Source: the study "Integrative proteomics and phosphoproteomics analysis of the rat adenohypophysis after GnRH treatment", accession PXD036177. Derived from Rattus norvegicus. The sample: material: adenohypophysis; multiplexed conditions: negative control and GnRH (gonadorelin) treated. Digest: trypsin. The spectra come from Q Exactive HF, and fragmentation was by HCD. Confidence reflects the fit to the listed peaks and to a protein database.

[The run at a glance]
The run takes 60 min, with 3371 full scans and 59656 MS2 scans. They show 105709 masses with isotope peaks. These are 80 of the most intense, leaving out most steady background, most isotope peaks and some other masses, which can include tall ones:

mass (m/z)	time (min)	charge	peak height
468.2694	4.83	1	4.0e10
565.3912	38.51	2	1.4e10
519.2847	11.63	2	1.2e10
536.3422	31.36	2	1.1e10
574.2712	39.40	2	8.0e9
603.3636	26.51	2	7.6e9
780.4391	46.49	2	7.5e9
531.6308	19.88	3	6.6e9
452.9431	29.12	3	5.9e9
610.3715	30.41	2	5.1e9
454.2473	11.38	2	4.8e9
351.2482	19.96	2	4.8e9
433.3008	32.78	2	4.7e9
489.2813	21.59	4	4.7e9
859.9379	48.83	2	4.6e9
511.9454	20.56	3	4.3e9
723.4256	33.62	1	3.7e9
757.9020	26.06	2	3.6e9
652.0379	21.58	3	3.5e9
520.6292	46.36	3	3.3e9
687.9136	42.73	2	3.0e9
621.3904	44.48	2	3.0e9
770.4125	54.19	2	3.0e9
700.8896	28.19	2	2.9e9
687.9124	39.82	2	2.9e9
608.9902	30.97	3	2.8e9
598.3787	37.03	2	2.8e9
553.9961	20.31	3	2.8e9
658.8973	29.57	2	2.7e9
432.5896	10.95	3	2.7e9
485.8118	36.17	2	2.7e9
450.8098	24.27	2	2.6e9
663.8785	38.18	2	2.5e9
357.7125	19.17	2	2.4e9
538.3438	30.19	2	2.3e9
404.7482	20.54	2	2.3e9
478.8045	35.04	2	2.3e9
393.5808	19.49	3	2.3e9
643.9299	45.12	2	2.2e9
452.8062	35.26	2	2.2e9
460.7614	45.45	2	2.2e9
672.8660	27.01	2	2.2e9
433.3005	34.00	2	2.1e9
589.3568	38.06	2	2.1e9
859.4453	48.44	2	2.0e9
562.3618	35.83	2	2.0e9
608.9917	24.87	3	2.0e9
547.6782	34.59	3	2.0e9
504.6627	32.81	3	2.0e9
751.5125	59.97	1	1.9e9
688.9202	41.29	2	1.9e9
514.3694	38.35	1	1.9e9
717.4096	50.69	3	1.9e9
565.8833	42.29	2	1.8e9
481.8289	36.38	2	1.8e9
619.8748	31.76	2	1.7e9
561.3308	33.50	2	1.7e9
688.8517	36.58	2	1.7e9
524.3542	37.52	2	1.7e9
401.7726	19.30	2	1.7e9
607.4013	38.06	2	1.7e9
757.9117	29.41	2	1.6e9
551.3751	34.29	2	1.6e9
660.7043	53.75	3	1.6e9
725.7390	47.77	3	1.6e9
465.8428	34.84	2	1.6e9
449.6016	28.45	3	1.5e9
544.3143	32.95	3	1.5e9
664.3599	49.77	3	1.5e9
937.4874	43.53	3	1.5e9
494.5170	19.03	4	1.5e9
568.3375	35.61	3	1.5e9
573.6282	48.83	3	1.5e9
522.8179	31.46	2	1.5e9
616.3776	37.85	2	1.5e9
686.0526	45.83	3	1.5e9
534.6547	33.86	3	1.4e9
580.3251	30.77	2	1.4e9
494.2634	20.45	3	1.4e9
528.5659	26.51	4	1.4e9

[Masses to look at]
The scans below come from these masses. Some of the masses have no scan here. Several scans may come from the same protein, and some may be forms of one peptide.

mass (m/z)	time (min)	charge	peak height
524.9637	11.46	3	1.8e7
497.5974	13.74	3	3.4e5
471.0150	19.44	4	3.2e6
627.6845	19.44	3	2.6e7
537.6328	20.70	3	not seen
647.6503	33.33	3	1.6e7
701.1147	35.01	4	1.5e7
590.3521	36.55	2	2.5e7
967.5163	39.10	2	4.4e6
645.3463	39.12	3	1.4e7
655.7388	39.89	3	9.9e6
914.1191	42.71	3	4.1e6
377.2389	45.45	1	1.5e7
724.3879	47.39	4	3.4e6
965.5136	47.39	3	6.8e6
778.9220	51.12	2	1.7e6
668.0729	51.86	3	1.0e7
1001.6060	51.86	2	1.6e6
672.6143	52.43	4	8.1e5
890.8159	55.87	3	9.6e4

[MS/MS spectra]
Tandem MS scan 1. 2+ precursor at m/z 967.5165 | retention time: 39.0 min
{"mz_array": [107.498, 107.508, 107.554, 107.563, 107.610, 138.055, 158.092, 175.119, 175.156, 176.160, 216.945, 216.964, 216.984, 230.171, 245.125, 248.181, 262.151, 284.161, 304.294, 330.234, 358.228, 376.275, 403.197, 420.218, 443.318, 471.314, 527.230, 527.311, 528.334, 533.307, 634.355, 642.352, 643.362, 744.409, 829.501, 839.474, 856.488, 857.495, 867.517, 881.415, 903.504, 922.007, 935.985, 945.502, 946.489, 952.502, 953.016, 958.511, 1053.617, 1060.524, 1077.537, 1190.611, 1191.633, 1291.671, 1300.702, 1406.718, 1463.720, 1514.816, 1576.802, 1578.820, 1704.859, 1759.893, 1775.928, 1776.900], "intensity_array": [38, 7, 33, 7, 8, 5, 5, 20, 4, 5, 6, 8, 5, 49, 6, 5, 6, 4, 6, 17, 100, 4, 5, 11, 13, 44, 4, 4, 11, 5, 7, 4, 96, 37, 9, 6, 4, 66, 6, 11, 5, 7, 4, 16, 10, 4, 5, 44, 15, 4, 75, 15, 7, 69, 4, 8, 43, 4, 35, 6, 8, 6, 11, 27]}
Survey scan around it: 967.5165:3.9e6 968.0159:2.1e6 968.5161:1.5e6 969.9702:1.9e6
Interpreted peaks: 175.119 (y1) | 262.151 (y2) | 420.218 (y4) | 533.307 (y5) | 634.355 (y6) | 881.415 (y8) | 1077.537 (y10) | 1190.611 (y11) | 1291.671 (y12) | 1463.720 (y14) | 1576.802 (y15) | 358.228 (b1) | 471.314 (b2) | 528.334 (b3) | 643.362 (b4) | 744.409 (b5) | 857.495 (b6) | 1053.617 (b8) | 1514.816 (b12) | 158.092 (y1-NH3) | 245.125 (y2-NH3) | 403.197 (y4-NH3) | 839.474 (b6-H2O) | 330.234 (a1) | 443.318 (a2) | 829.501 (a6) | 958.511 (prec-H2O++) | 284.161 (int(PVS)) | 230.171 (intact tag)
Call: (+229.16)-QIGDTLPVSC(+57.02)TISASR
Chance of being right: 99%

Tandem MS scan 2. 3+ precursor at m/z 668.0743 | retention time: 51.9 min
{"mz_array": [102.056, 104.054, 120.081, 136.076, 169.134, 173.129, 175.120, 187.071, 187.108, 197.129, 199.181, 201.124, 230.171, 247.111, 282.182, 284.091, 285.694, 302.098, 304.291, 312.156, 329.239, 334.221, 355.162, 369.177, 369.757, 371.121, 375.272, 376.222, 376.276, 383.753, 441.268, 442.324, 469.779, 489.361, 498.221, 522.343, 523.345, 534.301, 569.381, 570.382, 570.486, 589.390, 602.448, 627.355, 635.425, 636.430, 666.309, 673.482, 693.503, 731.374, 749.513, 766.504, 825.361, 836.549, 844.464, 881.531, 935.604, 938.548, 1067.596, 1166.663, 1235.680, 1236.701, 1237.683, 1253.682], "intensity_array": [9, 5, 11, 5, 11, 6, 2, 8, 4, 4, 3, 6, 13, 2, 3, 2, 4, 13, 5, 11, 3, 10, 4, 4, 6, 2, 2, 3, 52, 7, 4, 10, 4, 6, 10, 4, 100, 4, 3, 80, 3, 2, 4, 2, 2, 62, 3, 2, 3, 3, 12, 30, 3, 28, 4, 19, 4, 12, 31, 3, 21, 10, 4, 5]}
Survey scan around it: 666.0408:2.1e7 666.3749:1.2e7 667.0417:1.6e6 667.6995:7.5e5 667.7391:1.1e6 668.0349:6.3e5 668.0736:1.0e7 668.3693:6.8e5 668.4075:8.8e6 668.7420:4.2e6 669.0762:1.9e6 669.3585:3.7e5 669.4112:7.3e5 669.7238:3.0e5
Interpreted peaks: 376.276 (y1) | 523.345 (y2) | 636.430 (y3) | 749.513 (y4) | 836.549 (y5) | 1236.701 (y9) | 329.239 (b1) | 442.324 (b2) | 570.382 (b3) | 766.504 (b5) | 881.531 (b6) | 938.548 (b7) | 1067.596 (b8) | 1166.663 (b9) | 1235.680 (b10-H2O) | 169.134 (int(PV-CO)) | 173.129 (int(SI-CO)) | 187.071 (int(GE)) | 187.108 (int(VS)) | 197.129 (int(PV)) | 201.124 (int(SI)) | 302.098 (int(DGE)) | 312.156 (int(PVD)) | 369.177 (int(PVDG)) | 498.221 (int(PVDGE)) | 102.056 (imm(E)) | 120.081 (imm(F)) | 230.171 (intact tag)
Call: (+229.16)-VLQPVDGEVSILFK(+229.16)
Chance of being right: 99%

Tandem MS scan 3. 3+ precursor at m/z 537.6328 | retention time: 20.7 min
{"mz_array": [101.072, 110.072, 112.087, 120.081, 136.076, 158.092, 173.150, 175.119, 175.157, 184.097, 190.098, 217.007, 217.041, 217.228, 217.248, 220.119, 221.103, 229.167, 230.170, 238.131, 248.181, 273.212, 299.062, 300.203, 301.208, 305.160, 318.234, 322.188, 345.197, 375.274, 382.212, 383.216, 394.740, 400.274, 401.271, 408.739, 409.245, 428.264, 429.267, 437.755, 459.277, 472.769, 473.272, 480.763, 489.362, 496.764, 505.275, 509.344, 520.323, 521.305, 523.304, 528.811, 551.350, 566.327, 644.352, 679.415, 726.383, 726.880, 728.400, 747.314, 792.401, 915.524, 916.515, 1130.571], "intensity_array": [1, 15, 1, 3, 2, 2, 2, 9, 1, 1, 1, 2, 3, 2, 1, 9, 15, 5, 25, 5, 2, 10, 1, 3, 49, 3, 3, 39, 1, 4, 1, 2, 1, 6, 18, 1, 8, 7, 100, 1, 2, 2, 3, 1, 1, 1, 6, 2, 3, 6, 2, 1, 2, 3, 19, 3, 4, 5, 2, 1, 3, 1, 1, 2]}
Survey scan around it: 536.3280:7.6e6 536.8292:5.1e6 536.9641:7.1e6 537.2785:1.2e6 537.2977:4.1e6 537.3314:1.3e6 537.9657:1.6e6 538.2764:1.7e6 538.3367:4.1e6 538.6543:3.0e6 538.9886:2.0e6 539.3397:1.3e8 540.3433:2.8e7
Interpreted peaks: 175.119 (y1) | 322.188 (y2) | 792.401 (y7) | 345.197 (b1) | 409.245 (b3++) | 437.755 (b4++) | 473.272 (b5++) | 644.352 (b8++) | 158.092 (y1-NH3) | 305.160 (y2-NH3) | 101.072 (imm(Q)) | 112.087 (imm(R-NH3)) | 120.081 (imm(F)) | 230.170 (intact tag)
Call: (+229.16)-DK(+229.16)DGAQVDFR at M+2
Chance of being right: 99%

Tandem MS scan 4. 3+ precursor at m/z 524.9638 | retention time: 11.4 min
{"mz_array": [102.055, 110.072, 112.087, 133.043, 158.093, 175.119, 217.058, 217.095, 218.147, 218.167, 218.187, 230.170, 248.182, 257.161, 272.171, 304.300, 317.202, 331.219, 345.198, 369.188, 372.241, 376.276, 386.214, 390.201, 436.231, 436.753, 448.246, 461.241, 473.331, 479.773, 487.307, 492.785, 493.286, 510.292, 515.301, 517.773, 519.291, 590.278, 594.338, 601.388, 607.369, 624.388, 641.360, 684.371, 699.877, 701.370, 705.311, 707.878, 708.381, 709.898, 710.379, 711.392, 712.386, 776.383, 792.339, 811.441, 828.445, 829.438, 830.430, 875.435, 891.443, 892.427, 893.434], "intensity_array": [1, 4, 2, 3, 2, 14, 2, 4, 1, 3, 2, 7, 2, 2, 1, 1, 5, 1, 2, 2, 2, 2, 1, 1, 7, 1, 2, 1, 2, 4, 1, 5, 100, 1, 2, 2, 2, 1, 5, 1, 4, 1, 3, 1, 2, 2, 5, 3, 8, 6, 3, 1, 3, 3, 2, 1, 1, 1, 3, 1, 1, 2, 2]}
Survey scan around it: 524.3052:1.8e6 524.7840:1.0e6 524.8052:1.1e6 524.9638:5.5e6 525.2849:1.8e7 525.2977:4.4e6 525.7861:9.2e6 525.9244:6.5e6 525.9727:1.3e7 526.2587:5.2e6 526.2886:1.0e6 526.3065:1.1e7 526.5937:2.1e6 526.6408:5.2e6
Interpreted peaks: 175.119 (y1) | 386.214 (y3) | 372.241 (y4++) | 331.219 (b1) | 701.370 (b5) | 594.338 (b7++) | 699.877 (b9++) | 158.093 (y1-NH3) | 369.188 (y3-NH3) | 519.291 (prec-NH3+++) | 102.055 (imm(E)) | 112.087 (imm(R-NH3)) | 230.170 (intact tag)
Call: (+229.16)-TGPSEEK(+229.16)PNR
Chance of being right: 90%

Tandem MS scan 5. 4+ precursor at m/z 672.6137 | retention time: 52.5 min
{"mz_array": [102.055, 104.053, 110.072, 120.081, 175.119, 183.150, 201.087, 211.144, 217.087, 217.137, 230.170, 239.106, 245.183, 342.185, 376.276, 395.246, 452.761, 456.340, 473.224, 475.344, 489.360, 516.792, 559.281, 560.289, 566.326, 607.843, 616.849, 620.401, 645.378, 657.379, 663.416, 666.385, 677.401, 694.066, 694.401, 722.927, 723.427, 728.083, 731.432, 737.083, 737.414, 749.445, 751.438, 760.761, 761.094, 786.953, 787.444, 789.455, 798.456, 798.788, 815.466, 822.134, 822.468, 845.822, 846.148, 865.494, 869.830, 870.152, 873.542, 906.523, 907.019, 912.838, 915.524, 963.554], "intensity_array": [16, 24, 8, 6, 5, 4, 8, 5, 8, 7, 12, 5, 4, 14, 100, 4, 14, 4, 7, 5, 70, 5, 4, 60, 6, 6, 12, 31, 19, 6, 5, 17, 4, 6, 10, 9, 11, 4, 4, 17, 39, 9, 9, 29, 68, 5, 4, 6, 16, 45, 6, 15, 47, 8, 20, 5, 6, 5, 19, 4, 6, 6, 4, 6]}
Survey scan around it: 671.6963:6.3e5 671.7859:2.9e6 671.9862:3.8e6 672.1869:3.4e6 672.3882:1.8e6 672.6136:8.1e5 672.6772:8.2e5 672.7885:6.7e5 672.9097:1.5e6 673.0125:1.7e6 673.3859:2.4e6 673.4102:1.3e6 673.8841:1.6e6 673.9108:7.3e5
Interpreted peaks: none
Call: no confident match

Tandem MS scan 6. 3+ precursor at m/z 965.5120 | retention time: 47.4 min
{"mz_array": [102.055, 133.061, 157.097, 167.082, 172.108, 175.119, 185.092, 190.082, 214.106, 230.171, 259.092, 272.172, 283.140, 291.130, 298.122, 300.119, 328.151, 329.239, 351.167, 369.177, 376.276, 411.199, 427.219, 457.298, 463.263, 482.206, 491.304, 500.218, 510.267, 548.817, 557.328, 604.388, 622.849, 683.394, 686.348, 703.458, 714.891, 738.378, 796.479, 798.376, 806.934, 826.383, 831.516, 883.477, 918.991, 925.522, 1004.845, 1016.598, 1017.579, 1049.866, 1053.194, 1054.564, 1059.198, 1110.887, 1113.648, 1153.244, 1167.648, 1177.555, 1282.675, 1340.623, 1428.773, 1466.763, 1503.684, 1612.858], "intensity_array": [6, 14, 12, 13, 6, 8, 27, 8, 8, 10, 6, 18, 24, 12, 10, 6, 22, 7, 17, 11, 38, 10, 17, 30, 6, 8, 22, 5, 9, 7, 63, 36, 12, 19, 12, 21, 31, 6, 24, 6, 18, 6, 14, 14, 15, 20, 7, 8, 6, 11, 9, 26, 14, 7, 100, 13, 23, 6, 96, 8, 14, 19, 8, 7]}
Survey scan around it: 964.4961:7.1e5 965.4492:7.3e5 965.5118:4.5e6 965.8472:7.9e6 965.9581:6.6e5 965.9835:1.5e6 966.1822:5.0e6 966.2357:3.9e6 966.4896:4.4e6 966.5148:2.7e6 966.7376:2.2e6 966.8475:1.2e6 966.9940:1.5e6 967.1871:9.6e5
Interpreted peaks: 376.276 (y1) | 491.304 (y2) | 604.388 (y3) | 703.458 (y4) | 831.516 (y5) | 1016.598 (y7) | 1113.648 (y8) | 557.328 (y8++) | 622.849 (y9++) | 1428.773 (y11) | 714.891 (y11++) | 1612.858 (y13) | 806.934 (y13++) | 329.239 (b1) | 457.298 (b2) | 683.394 (b4) | 796.479 (b5) | 925.522 (b6) | 1054.564 (b7) | 1167.648 (b8) | 1282.675 (b9) | 1466.763 (b11) | 548.817 (y8-NH3++) | 157.097 (int(PS-CO)) | 167.082 (int(PS-H2O)) | 185.092 (int(PS)) | 259.092 (int(EE)) | 283.140 (int(PGQ)) | 300.119 (int(DPS)) | 369.177 (int(PSPS)) | 411.199 (int(PGQQ)) | 500.218 (int(PSPSM)) | 510.267 (int(PGQQV)) | 102.055 (imm(E)) | 230.171 (intact tag)
Call: (+229.16)-VQPEIEELDPSPSMPGQQVLDK(+229.16)
Chance of being right: 99%

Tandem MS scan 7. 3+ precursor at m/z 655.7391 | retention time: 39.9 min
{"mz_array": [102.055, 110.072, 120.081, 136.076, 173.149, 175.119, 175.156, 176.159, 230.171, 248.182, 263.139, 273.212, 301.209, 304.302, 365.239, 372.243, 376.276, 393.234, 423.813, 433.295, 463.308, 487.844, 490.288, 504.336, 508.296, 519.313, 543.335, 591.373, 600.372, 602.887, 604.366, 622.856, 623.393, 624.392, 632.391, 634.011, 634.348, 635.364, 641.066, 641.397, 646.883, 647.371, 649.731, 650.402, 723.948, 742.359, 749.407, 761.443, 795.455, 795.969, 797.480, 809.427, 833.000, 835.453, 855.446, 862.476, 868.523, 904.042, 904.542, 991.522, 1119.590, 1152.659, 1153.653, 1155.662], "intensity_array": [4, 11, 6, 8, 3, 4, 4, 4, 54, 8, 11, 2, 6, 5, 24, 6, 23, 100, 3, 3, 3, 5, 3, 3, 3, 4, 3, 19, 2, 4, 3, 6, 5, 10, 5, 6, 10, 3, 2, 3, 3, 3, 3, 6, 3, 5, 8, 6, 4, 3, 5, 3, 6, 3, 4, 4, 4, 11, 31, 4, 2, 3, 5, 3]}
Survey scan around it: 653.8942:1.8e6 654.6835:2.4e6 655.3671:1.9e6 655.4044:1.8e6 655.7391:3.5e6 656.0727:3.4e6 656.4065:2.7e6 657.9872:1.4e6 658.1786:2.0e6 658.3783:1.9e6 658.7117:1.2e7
Interpreted peaks: 376.276 (y1) | 423.813 (y3++) | 487.844 (y4++) | 602.887 (y6++) | 723.948 (y8++) | 797.480 (y9++) | 833.000 (y10++) | 301.209 (b1) | 372.243 (b2) | 519.313 (b3) | 632.391 (b4) | 761.443 (b5) | 862.476 (b6) | 991.522 (b7) | 1119.590 (b8) | 795.455 (b10++) | 273.212 (a1) | 649.731 (prec-H2O+++) | 102.055 (imm(E)) | 120.081 (imm(F)) | 230.171 (intact tag)
Call: (+229.16)-AAFLETEQLK(+229.16)K(+229.16)
Chance of being right: 99%

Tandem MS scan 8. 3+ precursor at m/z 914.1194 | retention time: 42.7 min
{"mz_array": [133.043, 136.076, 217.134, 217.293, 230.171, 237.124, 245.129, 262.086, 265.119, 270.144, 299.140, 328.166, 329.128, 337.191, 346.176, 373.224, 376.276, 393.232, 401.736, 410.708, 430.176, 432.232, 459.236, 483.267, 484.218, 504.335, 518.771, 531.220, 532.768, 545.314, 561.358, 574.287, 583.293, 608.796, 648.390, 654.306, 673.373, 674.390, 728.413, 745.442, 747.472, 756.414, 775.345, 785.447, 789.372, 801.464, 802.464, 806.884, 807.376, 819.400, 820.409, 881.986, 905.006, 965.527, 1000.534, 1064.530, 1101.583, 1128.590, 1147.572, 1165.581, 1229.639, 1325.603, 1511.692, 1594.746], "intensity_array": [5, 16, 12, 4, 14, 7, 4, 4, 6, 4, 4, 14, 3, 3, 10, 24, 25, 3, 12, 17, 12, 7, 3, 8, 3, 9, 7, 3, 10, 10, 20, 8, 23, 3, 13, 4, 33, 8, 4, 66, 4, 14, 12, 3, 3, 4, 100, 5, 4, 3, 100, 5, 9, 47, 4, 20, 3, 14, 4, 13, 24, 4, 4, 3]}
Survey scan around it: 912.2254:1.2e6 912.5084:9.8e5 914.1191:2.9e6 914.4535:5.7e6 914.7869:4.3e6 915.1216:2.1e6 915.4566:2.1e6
Interpreted peaks: 376.276 (y1) | 504.335 (y2) | 561.358 (y3) | 648.390 (y4) | 745.442 (y5) | 373.224 (y5++) | 802.464 (y6) | 401.736 (y6++) | 965.527 (y7) | 483.267 (y7++) | 1128.590 (y8) | 1229.639 (y9) | 432.232 (b2) | 545.314 (b3) | 673.373 (b4) | 820.409 (b5) | 1064.530 (b7) | 1165.581 (b8) | 1325.603 (b9) | 728.413 (y5-NH3) | 756.414 (b5-CH4SO) | 1000.534 (b7-CH4SO) | 1101.583 (b8-CH4SO) | 1147.572 (b8-H2O) | 1594.746 (b12-H2O) | 217.134 (int(PF-CO)) | 237.124 (int(TY-CO)) | 245.129 (int(PF)) | 262.086 (int(TC(+57.02))) | 265.119 (int(TY)) | 328.166 (int(PFT-H2O)) | 346.176 (int(PFT)) | 133.043 (imm(C(cam))) | 136.076 (imm(Y)) | 230.171 (intact tag)
Call: (+229.16)-SDIQM(+15.99)PFTC(+57.02)SVTYYGPSGQK(+229.16)
Chance of being right: 99%

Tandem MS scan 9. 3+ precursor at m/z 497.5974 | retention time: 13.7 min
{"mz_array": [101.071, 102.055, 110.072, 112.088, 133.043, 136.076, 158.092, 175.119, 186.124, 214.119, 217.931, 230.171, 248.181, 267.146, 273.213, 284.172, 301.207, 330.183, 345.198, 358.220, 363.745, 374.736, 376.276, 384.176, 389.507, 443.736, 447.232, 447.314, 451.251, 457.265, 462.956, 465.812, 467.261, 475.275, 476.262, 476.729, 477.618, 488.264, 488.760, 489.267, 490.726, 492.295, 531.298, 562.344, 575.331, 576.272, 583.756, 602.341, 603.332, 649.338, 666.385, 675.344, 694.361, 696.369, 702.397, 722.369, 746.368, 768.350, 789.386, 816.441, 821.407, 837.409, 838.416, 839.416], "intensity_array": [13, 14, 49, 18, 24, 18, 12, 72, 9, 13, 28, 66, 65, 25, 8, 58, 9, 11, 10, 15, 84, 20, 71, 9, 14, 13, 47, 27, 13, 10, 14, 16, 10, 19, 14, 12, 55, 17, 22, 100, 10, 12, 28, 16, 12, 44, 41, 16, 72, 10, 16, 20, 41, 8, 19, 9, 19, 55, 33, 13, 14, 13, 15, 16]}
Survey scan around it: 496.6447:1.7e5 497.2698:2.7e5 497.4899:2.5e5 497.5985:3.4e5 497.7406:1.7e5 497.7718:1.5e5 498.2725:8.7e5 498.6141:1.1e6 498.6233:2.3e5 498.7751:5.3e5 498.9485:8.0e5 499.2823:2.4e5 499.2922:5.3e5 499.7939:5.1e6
Interpreted peaks: 175.119 (y1) | 447.232 (y4) | 576.272 (y5) | 675.344 (y6) | 789.386 (y7) | 301.207 (b1) | 475.275 (b3) | 603.332 (b4) | 702.397 (b5) | 816.441 (b6) | 158.092 (y1-NH3) | 457.265 (b3-H2O) | 273.213 (a1) | 101.071 (imm(Q)) | 102.055 (imm(E)) | 112.088 (imm(R-NH3)) | 230.171 (intact tag)
Call: (+229.16)-ASSQVNVEGQSR
Chance of being right: 99%

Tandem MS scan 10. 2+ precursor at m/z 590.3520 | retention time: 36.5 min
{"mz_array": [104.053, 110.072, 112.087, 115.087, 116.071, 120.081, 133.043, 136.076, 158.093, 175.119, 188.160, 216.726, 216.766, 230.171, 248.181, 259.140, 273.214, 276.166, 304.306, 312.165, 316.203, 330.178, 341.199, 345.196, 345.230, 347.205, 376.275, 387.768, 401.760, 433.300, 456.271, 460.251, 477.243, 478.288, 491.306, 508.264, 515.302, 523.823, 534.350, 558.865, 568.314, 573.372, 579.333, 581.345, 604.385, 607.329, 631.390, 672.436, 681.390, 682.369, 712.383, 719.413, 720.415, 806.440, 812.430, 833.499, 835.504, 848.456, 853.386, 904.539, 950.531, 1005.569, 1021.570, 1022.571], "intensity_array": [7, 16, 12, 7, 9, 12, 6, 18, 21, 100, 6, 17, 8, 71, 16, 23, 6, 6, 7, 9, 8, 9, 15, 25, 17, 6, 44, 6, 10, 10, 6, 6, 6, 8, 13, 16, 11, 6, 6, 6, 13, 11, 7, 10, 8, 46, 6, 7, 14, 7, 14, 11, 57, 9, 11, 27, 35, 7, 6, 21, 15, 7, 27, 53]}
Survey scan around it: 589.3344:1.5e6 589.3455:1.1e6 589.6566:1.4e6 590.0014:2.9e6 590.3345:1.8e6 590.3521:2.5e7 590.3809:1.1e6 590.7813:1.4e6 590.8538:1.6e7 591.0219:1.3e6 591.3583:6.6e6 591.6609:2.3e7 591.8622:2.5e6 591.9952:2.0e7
Interpreted peaks: 175.119 (y1) | 276.166 (y2) | 347.205 (y3) | 573.372 (y5) | 672.436 (y6) | 835.504 (y7) | 345.196 (b1) | 508.264 (b2) | 607.329 (b3) | 720.415 (b4) | 833.499 (b5) | 904.539 (b6) | 1005.569 (b7) | 158.093 (y1-NH3) | 259.140 (y2-NH3) | 330.178 (y3-NH3) | 579.333 (a3) | 581.345 (prec-H2O++) | 112.087 (imm(R-NH3)) | 136.076 (imm(Y)) | 230.171 (intact tag)
Call: (+229.16)-DYVILATR
Chance of being right: 99%

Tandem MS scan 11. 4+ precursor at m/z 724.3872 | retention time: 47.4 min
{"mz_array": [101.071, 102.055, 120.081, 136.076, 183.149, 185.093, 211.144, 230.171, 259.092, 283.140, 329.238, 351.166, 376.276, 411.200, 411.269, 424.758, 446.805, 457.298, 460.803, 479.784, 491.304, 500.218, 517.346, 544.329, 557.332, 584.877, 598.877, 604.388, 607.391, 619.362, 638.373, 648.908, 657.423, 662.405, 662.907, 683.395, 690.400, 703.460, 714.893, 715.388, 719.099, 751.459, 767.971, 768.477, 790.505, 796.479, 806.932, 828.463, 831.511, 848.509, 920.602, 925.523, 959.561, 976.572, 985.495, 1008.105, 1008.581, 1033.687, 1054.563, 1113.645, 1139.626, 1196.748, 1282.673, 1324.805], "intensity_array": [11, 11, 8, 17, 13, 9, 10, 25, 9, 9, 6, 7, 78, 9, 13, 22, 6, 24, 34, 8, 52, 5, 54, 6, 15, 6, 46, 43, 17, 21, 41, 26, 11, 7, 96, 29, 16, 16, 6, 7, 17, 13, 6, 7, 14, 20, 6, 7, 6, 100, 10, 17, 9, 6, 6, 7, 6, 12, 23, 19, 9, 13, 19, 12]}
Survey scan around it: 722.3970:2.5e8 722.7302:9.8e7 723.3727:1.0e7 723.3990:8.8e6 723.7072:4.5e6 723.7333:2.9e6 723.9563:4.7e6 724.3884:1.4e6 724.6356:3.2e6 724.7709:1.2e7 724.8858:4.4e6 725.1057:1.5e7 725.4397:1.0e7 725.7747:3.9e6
The same neutral mass as scan 6, at another charge and at about the same time. Shared peaks include that scan's y2, y3, y4, y5, y8, y8++, y11++ and y13++.
Interpreted peaks: 376.276 (y1) | 491.304 (y2) | 604.388 (y3) | 703.460 (y4) | 831.511 (y5) | 959.561 (y6) | 1113.645 (y8) | 557.332 (y8++) | 714.893 (y11++) | 806.932 (y13++) | 329.238 (b1) | 457.298 (b2) | 683.395 (b4) | 796.479 (b5) | 925.523 (b6) | 1054.563 (b7) | 1282.673 (b9) | 283.140 (int(PGQ)) | 411.200 (int(PGQQ)) | 500.218 (int(PSPSM)) | 101.071 (imm(Q)) | 102.055 (imm(E)) | 230.171 (intact tag)
Call: (+229.16)-VQPEIEELDPSPSMPGQQVLDK(+229.16)
Chance of being right: 99%

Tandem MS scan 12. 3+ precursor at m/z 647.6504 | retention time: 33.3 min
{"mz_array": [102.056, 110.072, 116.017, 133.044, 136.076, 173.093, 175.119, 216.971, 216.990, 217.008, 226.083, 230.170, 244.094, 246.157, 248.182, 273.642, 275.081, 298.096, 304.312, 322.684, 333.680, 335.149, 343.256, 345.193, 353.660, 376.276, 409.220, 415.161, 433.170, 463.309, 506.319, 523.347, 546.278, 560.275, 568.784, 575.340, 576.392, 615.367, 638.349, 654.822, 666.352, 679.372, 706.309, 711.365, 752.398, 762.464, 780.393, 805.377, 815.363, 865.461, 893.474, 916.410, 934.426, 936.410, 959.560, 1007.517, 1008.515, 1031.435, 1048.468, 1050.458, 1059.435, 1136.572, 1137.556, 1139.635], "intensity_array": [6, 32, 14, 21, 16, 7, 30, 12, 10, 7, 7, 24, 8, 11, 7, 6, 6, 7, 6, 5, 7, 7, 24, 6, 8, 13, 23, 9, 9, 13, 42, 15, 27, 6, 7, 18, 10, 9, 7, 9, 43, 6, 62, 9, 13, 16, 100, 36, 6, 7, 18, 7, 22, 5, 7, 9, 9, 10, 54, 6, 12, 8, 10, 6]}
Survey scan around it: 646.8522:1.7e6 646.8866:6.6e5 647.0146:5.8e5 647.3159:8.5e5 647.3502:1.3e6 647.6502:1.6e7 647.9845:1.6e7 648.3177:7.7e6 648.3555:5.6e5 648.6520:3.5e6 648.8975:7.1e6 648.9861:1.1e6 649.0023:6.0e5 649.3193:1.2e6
Interpreted peaks: 175.119 (y1) | 246.157 (y2) | 409.220 (y3) | 546.278 (y4) | 273.642 (y4++) | 706.309 (y5) | 353.660 (y5++) | 805.377 (y6) | 934.426 (y7) | 1048.468 (y8) | 343.256 (b1) | 506.319 (b2) | 666.352 (b3) | 780.393 (b4) | 893.474 (b5) | 1007.517 (b6) | 1136.572 (b7) | 916.410 (y7-H2O) | 1031.435 (y8-NH3) | 638.349 (a3) | 752.398 (a4) | 226.083 (int(NE-H2O)) | 244.094 (int(NE)) | 275.081 (int(C(+57.02)N)) | 298.096 (int(C(+57.02)H)) | 102.056 (imm(E)) | 110.072 (imm(H)) | 133.044 (imm(C(cam))) | 136.076 (imm(Y)) | 230.170 (intact tag) | 1008.515 (b6 isotope)
Call: (+229.16)-IYC(+57.02)NINEVC(+57.02)HYAR
Chance of being right: 99%

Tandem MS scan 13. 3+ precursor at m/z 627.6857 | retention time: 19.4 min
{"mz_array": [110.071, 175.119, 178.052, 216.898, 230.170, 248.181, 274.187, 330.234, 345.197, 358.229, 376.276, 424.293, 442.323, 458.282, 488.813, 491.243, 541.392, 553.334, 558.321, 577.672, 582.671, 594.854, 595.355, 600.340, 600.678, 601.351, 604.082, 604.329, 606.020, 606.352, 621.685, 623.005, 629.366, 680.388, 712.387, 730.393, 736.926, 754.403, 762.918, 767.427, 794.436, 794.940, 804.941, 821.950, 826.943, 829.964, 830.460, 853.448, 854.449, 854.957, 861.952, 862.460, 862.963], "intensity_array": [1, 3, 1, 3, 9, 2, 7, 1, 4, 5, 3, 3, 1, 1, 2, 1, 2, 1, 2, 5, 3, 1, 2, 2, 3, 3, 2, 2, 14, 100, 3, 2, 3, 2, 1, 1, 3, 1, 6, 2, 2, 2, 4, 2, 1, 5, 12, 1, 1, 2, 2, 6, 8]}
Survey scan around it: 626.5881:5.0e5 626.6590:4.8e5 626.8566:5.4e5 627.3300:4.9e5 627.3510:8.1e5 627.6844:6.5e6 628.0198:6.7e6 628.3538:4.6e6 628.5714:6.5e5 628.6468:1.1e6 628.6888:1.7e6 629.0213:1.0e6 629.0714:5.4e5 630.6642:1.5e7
Interpreted peaks: 376.276 (y1) | 424.293 (y3++) | 488.813 (y4++) | 553.334 (y5++) | 712.387 (y8++) | 345.197 (b1) | 458.282 (b2) | 680.388 (y8-CH4SO++) | 606.352 (prec-CH4SO+++) | 621.685 (prec-H2O+++) | 230.170 (intact tag)
Call: (+229.16)-DLGNM(+15.99)EENK(+229.16)K(+229.16)
Chance of being right: 90%

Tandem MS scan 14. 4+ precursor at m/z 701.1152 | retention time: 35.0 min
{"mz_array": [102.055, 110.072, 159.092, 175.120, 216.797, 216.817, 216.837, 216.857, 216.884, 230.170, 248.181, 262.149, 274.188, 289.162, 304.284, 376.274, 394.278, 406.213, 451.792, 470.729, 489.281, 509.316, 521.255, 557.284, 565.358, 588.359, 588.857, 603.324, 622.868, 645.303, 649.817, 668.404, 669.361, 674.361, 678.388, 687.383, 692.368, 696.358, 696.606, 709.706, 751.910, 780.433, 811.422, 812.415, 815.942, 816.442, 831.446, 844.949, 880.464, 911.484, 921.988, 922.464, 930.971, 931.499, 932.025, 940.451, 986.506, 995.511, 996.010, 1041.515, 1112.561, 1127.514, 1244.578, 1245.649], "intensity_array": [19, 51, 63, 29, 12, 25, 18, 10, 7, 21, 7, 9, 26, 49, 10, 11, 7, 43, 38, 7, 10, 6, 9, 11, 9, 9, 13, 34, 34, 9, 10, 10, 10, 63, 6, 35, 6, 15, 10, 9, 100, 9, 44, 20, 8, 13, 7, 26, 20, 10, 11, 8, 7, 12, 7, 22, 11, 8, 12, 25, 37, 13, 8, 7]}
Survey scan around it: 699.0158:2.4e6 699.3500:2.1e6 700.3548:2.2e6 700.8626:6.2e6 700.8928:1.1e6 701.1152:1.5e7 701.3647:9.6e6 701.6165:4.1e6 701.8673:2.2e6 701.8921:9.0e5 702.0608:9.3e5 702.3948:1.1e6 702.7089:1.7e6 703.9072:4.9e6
Interpreted peaks: 175.120 (y1) | 262.149 (y2) | 489.281 (y4) | 603.324 (y5) | 674.361 (y6) | 811.422 (y7) | 406.213 (y7++) | 940.451 (y8) | 470.729 (y8++) | 1041.515 (y9) | 521.255 (y9++) | 1112.561 (y10) | 649.817 (y11++) | 394.278 (b3++) | 451.792 (b4++) | 565.358 (b6++) | 622.868 (b7++) | 687.383 (b8++) | 751.910 (b9++) | 844.949 (b10++) | 880.464 (b11++) | 995.511 (b13++) | 709.706 (b14+++) | 922.464 (y8-H2O) | 678.388 (b8-H2O++) | 921.988 (b12-H2O++) | 986.506 (b13-H2O++) | 696.358 (prec-H2O++++) | 696.606 (prec-NH3++++) | 102.055 (imm(E)) | 110.072 (imm(H)) | 159.092 (imm(W)) | 230.170 (intact tag) | 996.010 (b13++ isotope)
Call: (+229.16)-SK(+229.16)LDNLDEEWATEHANQVSR at M+1
Chance of being right: 99%

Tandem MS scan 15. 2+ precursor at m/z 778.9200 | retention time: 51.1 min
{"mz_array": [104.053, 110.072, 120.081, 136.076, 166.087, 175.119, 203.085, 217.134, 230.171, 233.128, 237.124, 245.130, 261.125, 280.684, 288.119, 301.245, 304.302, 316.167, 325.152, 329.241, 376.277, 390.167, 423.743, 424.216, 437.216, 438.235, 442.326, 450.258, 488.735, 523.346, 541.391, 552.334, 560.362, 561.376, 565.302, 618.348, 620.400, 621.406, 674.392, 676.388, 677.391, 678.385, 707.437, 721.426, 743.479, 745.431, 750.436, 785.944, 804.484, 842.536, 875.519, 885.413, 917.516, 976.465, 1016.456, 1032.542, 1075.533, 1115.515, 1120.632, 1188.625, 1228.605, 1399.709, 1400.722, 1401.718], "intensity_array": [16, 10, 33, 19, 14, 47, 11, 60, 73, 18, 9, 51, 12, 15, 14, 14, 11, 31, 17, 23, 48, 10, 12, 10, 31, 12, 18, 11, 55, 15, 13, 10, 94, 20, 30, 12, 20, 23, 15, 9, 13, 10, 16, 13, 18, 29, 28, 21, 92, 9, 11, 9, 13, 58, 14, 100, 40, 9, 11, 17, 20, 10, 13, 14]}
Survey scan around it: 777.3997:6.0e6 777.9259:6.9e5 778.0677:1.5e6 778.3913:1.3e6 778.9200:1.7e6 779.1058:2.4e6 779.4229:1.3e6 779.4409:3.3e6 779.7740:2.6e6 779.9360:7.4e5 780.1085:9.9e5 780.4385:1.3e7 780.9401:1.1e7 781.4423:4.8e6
Interpreted peaks: 175.119 (y1) | 437.216 (y3) | 885.413 (y7) | 1016.456 (y8) | 1115.515 (y9) | 1228.605 (y10) | 329.241 (b1) | 442.326 (b2) | 541.391 (b3) | 743.479 (b5) | 842.536 (b6) | 1120.632 (b8) | 301.245 (a1) | 104.053 (imm(M)) | 120.081 (imm(F)) | 136.076 (imm(Y)) | 230.171 (intact tag)
Call: (+229.16)-VLVMAVYDFDR
Chance of being right: 99%
Probable co-eluting peptide: (+229.16)-TTELATADPFALAPFPSK(+229.16), charge 3, m/z 779.10; its peaks: 376.277 (y1) | 560.362 (y3) | 674.392 (b4) | 745.431 (b5) | 804.484 (y5) | 875.519 (y6) | 917.516 (b7) | 1032.542 (b8)

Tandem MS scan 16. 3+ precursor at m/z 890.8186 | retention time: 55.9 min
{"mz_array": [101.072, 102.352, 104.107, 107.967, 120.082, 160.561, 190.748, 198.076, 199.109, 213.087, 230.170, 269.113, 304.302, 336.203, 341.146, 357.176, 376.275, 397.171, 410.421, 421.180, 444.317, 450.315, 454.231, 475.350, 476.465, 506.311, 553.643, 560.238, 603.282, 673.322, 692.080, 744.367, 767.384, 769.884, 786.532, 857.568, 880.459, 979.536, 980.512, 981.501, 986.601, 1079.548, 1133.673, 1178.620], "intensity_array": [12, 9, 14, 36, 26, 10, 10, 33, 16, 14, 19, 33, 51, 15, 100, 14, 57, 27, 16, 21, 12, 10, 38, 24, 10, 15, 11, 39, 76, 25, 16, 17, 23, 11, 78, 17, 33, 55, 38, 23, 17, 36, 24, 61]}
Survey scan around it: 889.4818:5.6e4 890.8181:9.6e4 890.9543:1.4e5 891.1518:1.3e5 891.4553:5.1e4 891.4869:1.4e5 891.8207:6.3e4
Interpreted peaks: 376.275 (y1) | 475.350 (y2) | 786.532 (y5) | 857.568 (y6) | 986.601 (y7) | 1133.673 (y8) | 767.384 (b4) | 880.459 (b5) | 979.536 (b6) | 120.082 (imm(F)) | 230.170 (intact tag)
Call: (+229.16)-FVC(+57.02)MLVTEDNVFEAPTLVK(+229.16)
Chance of being right: 95%

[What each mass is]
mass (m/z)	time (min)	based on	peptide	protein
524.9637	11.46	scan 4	(+229.16)-TGPSEEK(+229.16)PNR	Rbm6
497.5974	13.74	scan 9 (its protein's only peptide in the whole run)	(+229.16)-ASSQVNVEGQSR	Rgs10 (rests on one peptide)
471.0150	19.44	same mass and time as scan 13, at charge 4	(+229.16)-DLGNM(+15.99)EENK(+229.16)K(+229.16)	Alcam
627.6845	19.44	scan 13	(+229.16)-DLGNM(+15.99)EENK(+229.16)K(+229.16)	Alcam
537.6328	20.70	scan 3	(+229.16)-DK(+229.16)DGAQVDFR at M+2	Rbm6
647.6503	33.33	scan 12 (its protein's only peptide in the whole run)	(+229.16)-IYC(+57.02)NINEVC(+57.02)HYAR	Col4a6 (rests on one peptide)
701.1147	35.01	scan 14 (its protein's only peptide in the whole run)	(+229.16)-SK(+229.16)LDNLDEEWATEHANQVSR at M+1	Odr4 (rests on one peptide)
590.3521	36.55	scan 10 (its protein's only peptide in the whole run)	(+229.16)-DYVILATR	Odr4 (rests on one peptide)
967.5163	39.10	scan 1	(+229.16)-QIGDTLPVSC(+57.02)TISASR	Alcam
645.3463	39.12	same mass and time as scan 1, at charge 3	(+229.16)-QIGDTLPVSC(+57.02)TISASR	Alcam
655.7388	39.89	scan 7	(+229.16)-AAFLETEQLK(+229.16)K(+229.16)	Alcam
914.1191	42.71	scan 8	(+229.16)-SDIQM(+15.99)PFTC(+57.02)SVTYYGPSGQK(+229.16)	Alcam
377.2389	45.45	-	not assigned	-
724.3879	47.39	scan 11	(+229.16)-VQPEIEELDPSPSMPGQQVLDK(+229.16)	Syt5
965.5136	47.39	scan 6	(+229.16)-VQPEIEELDPSPSMPGQQVLDK(+229.16)	Syt5
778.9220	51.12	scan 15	(+229.16)-VLVMAVYDFDR	Syt5
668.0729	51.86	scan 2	(+229.16)-VLQPVDGEVSILFK(+229.16)	Alcam
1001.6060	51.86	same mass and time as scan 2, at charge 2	(+229.16)-VLQPVDGEVSILFK(+229.16)	Alcam
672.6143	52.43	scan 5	not assigned	-
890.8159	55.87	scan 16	(+229.16)-FVC(+57.02)MLVTEDNVFEAPTLVK(+229.16)	Alcam

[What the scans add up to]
- Scans 1, 2, 7, 8, 13 and 16: 6 peptides of CD166 antigen (Alcam, O35112). These scans cover residues 111-129, 143-153, 176-189, 212-231, 345-360 and 564-573 of its 583 residues.
- Scans 3 and 4: 2 peptides of RNA binding motif protein 6 (Rbm6, A0A8I6A326). These scans cover residues 228-237 and 448-457 of its 1120 residues.
- Scans 6, 11 and 15: 2 peptides of Synaptotagmin-5 (Syt5, P47861). These scans cover residues 85-106 and 190-200 of its 386 residues.
- Scans 10 and 14: 2 peptides of Protein odr-4 homolog (Odr4, A0A8I6AVP7). These scans cover residues 39-46 and 62-81 of its 447 residues.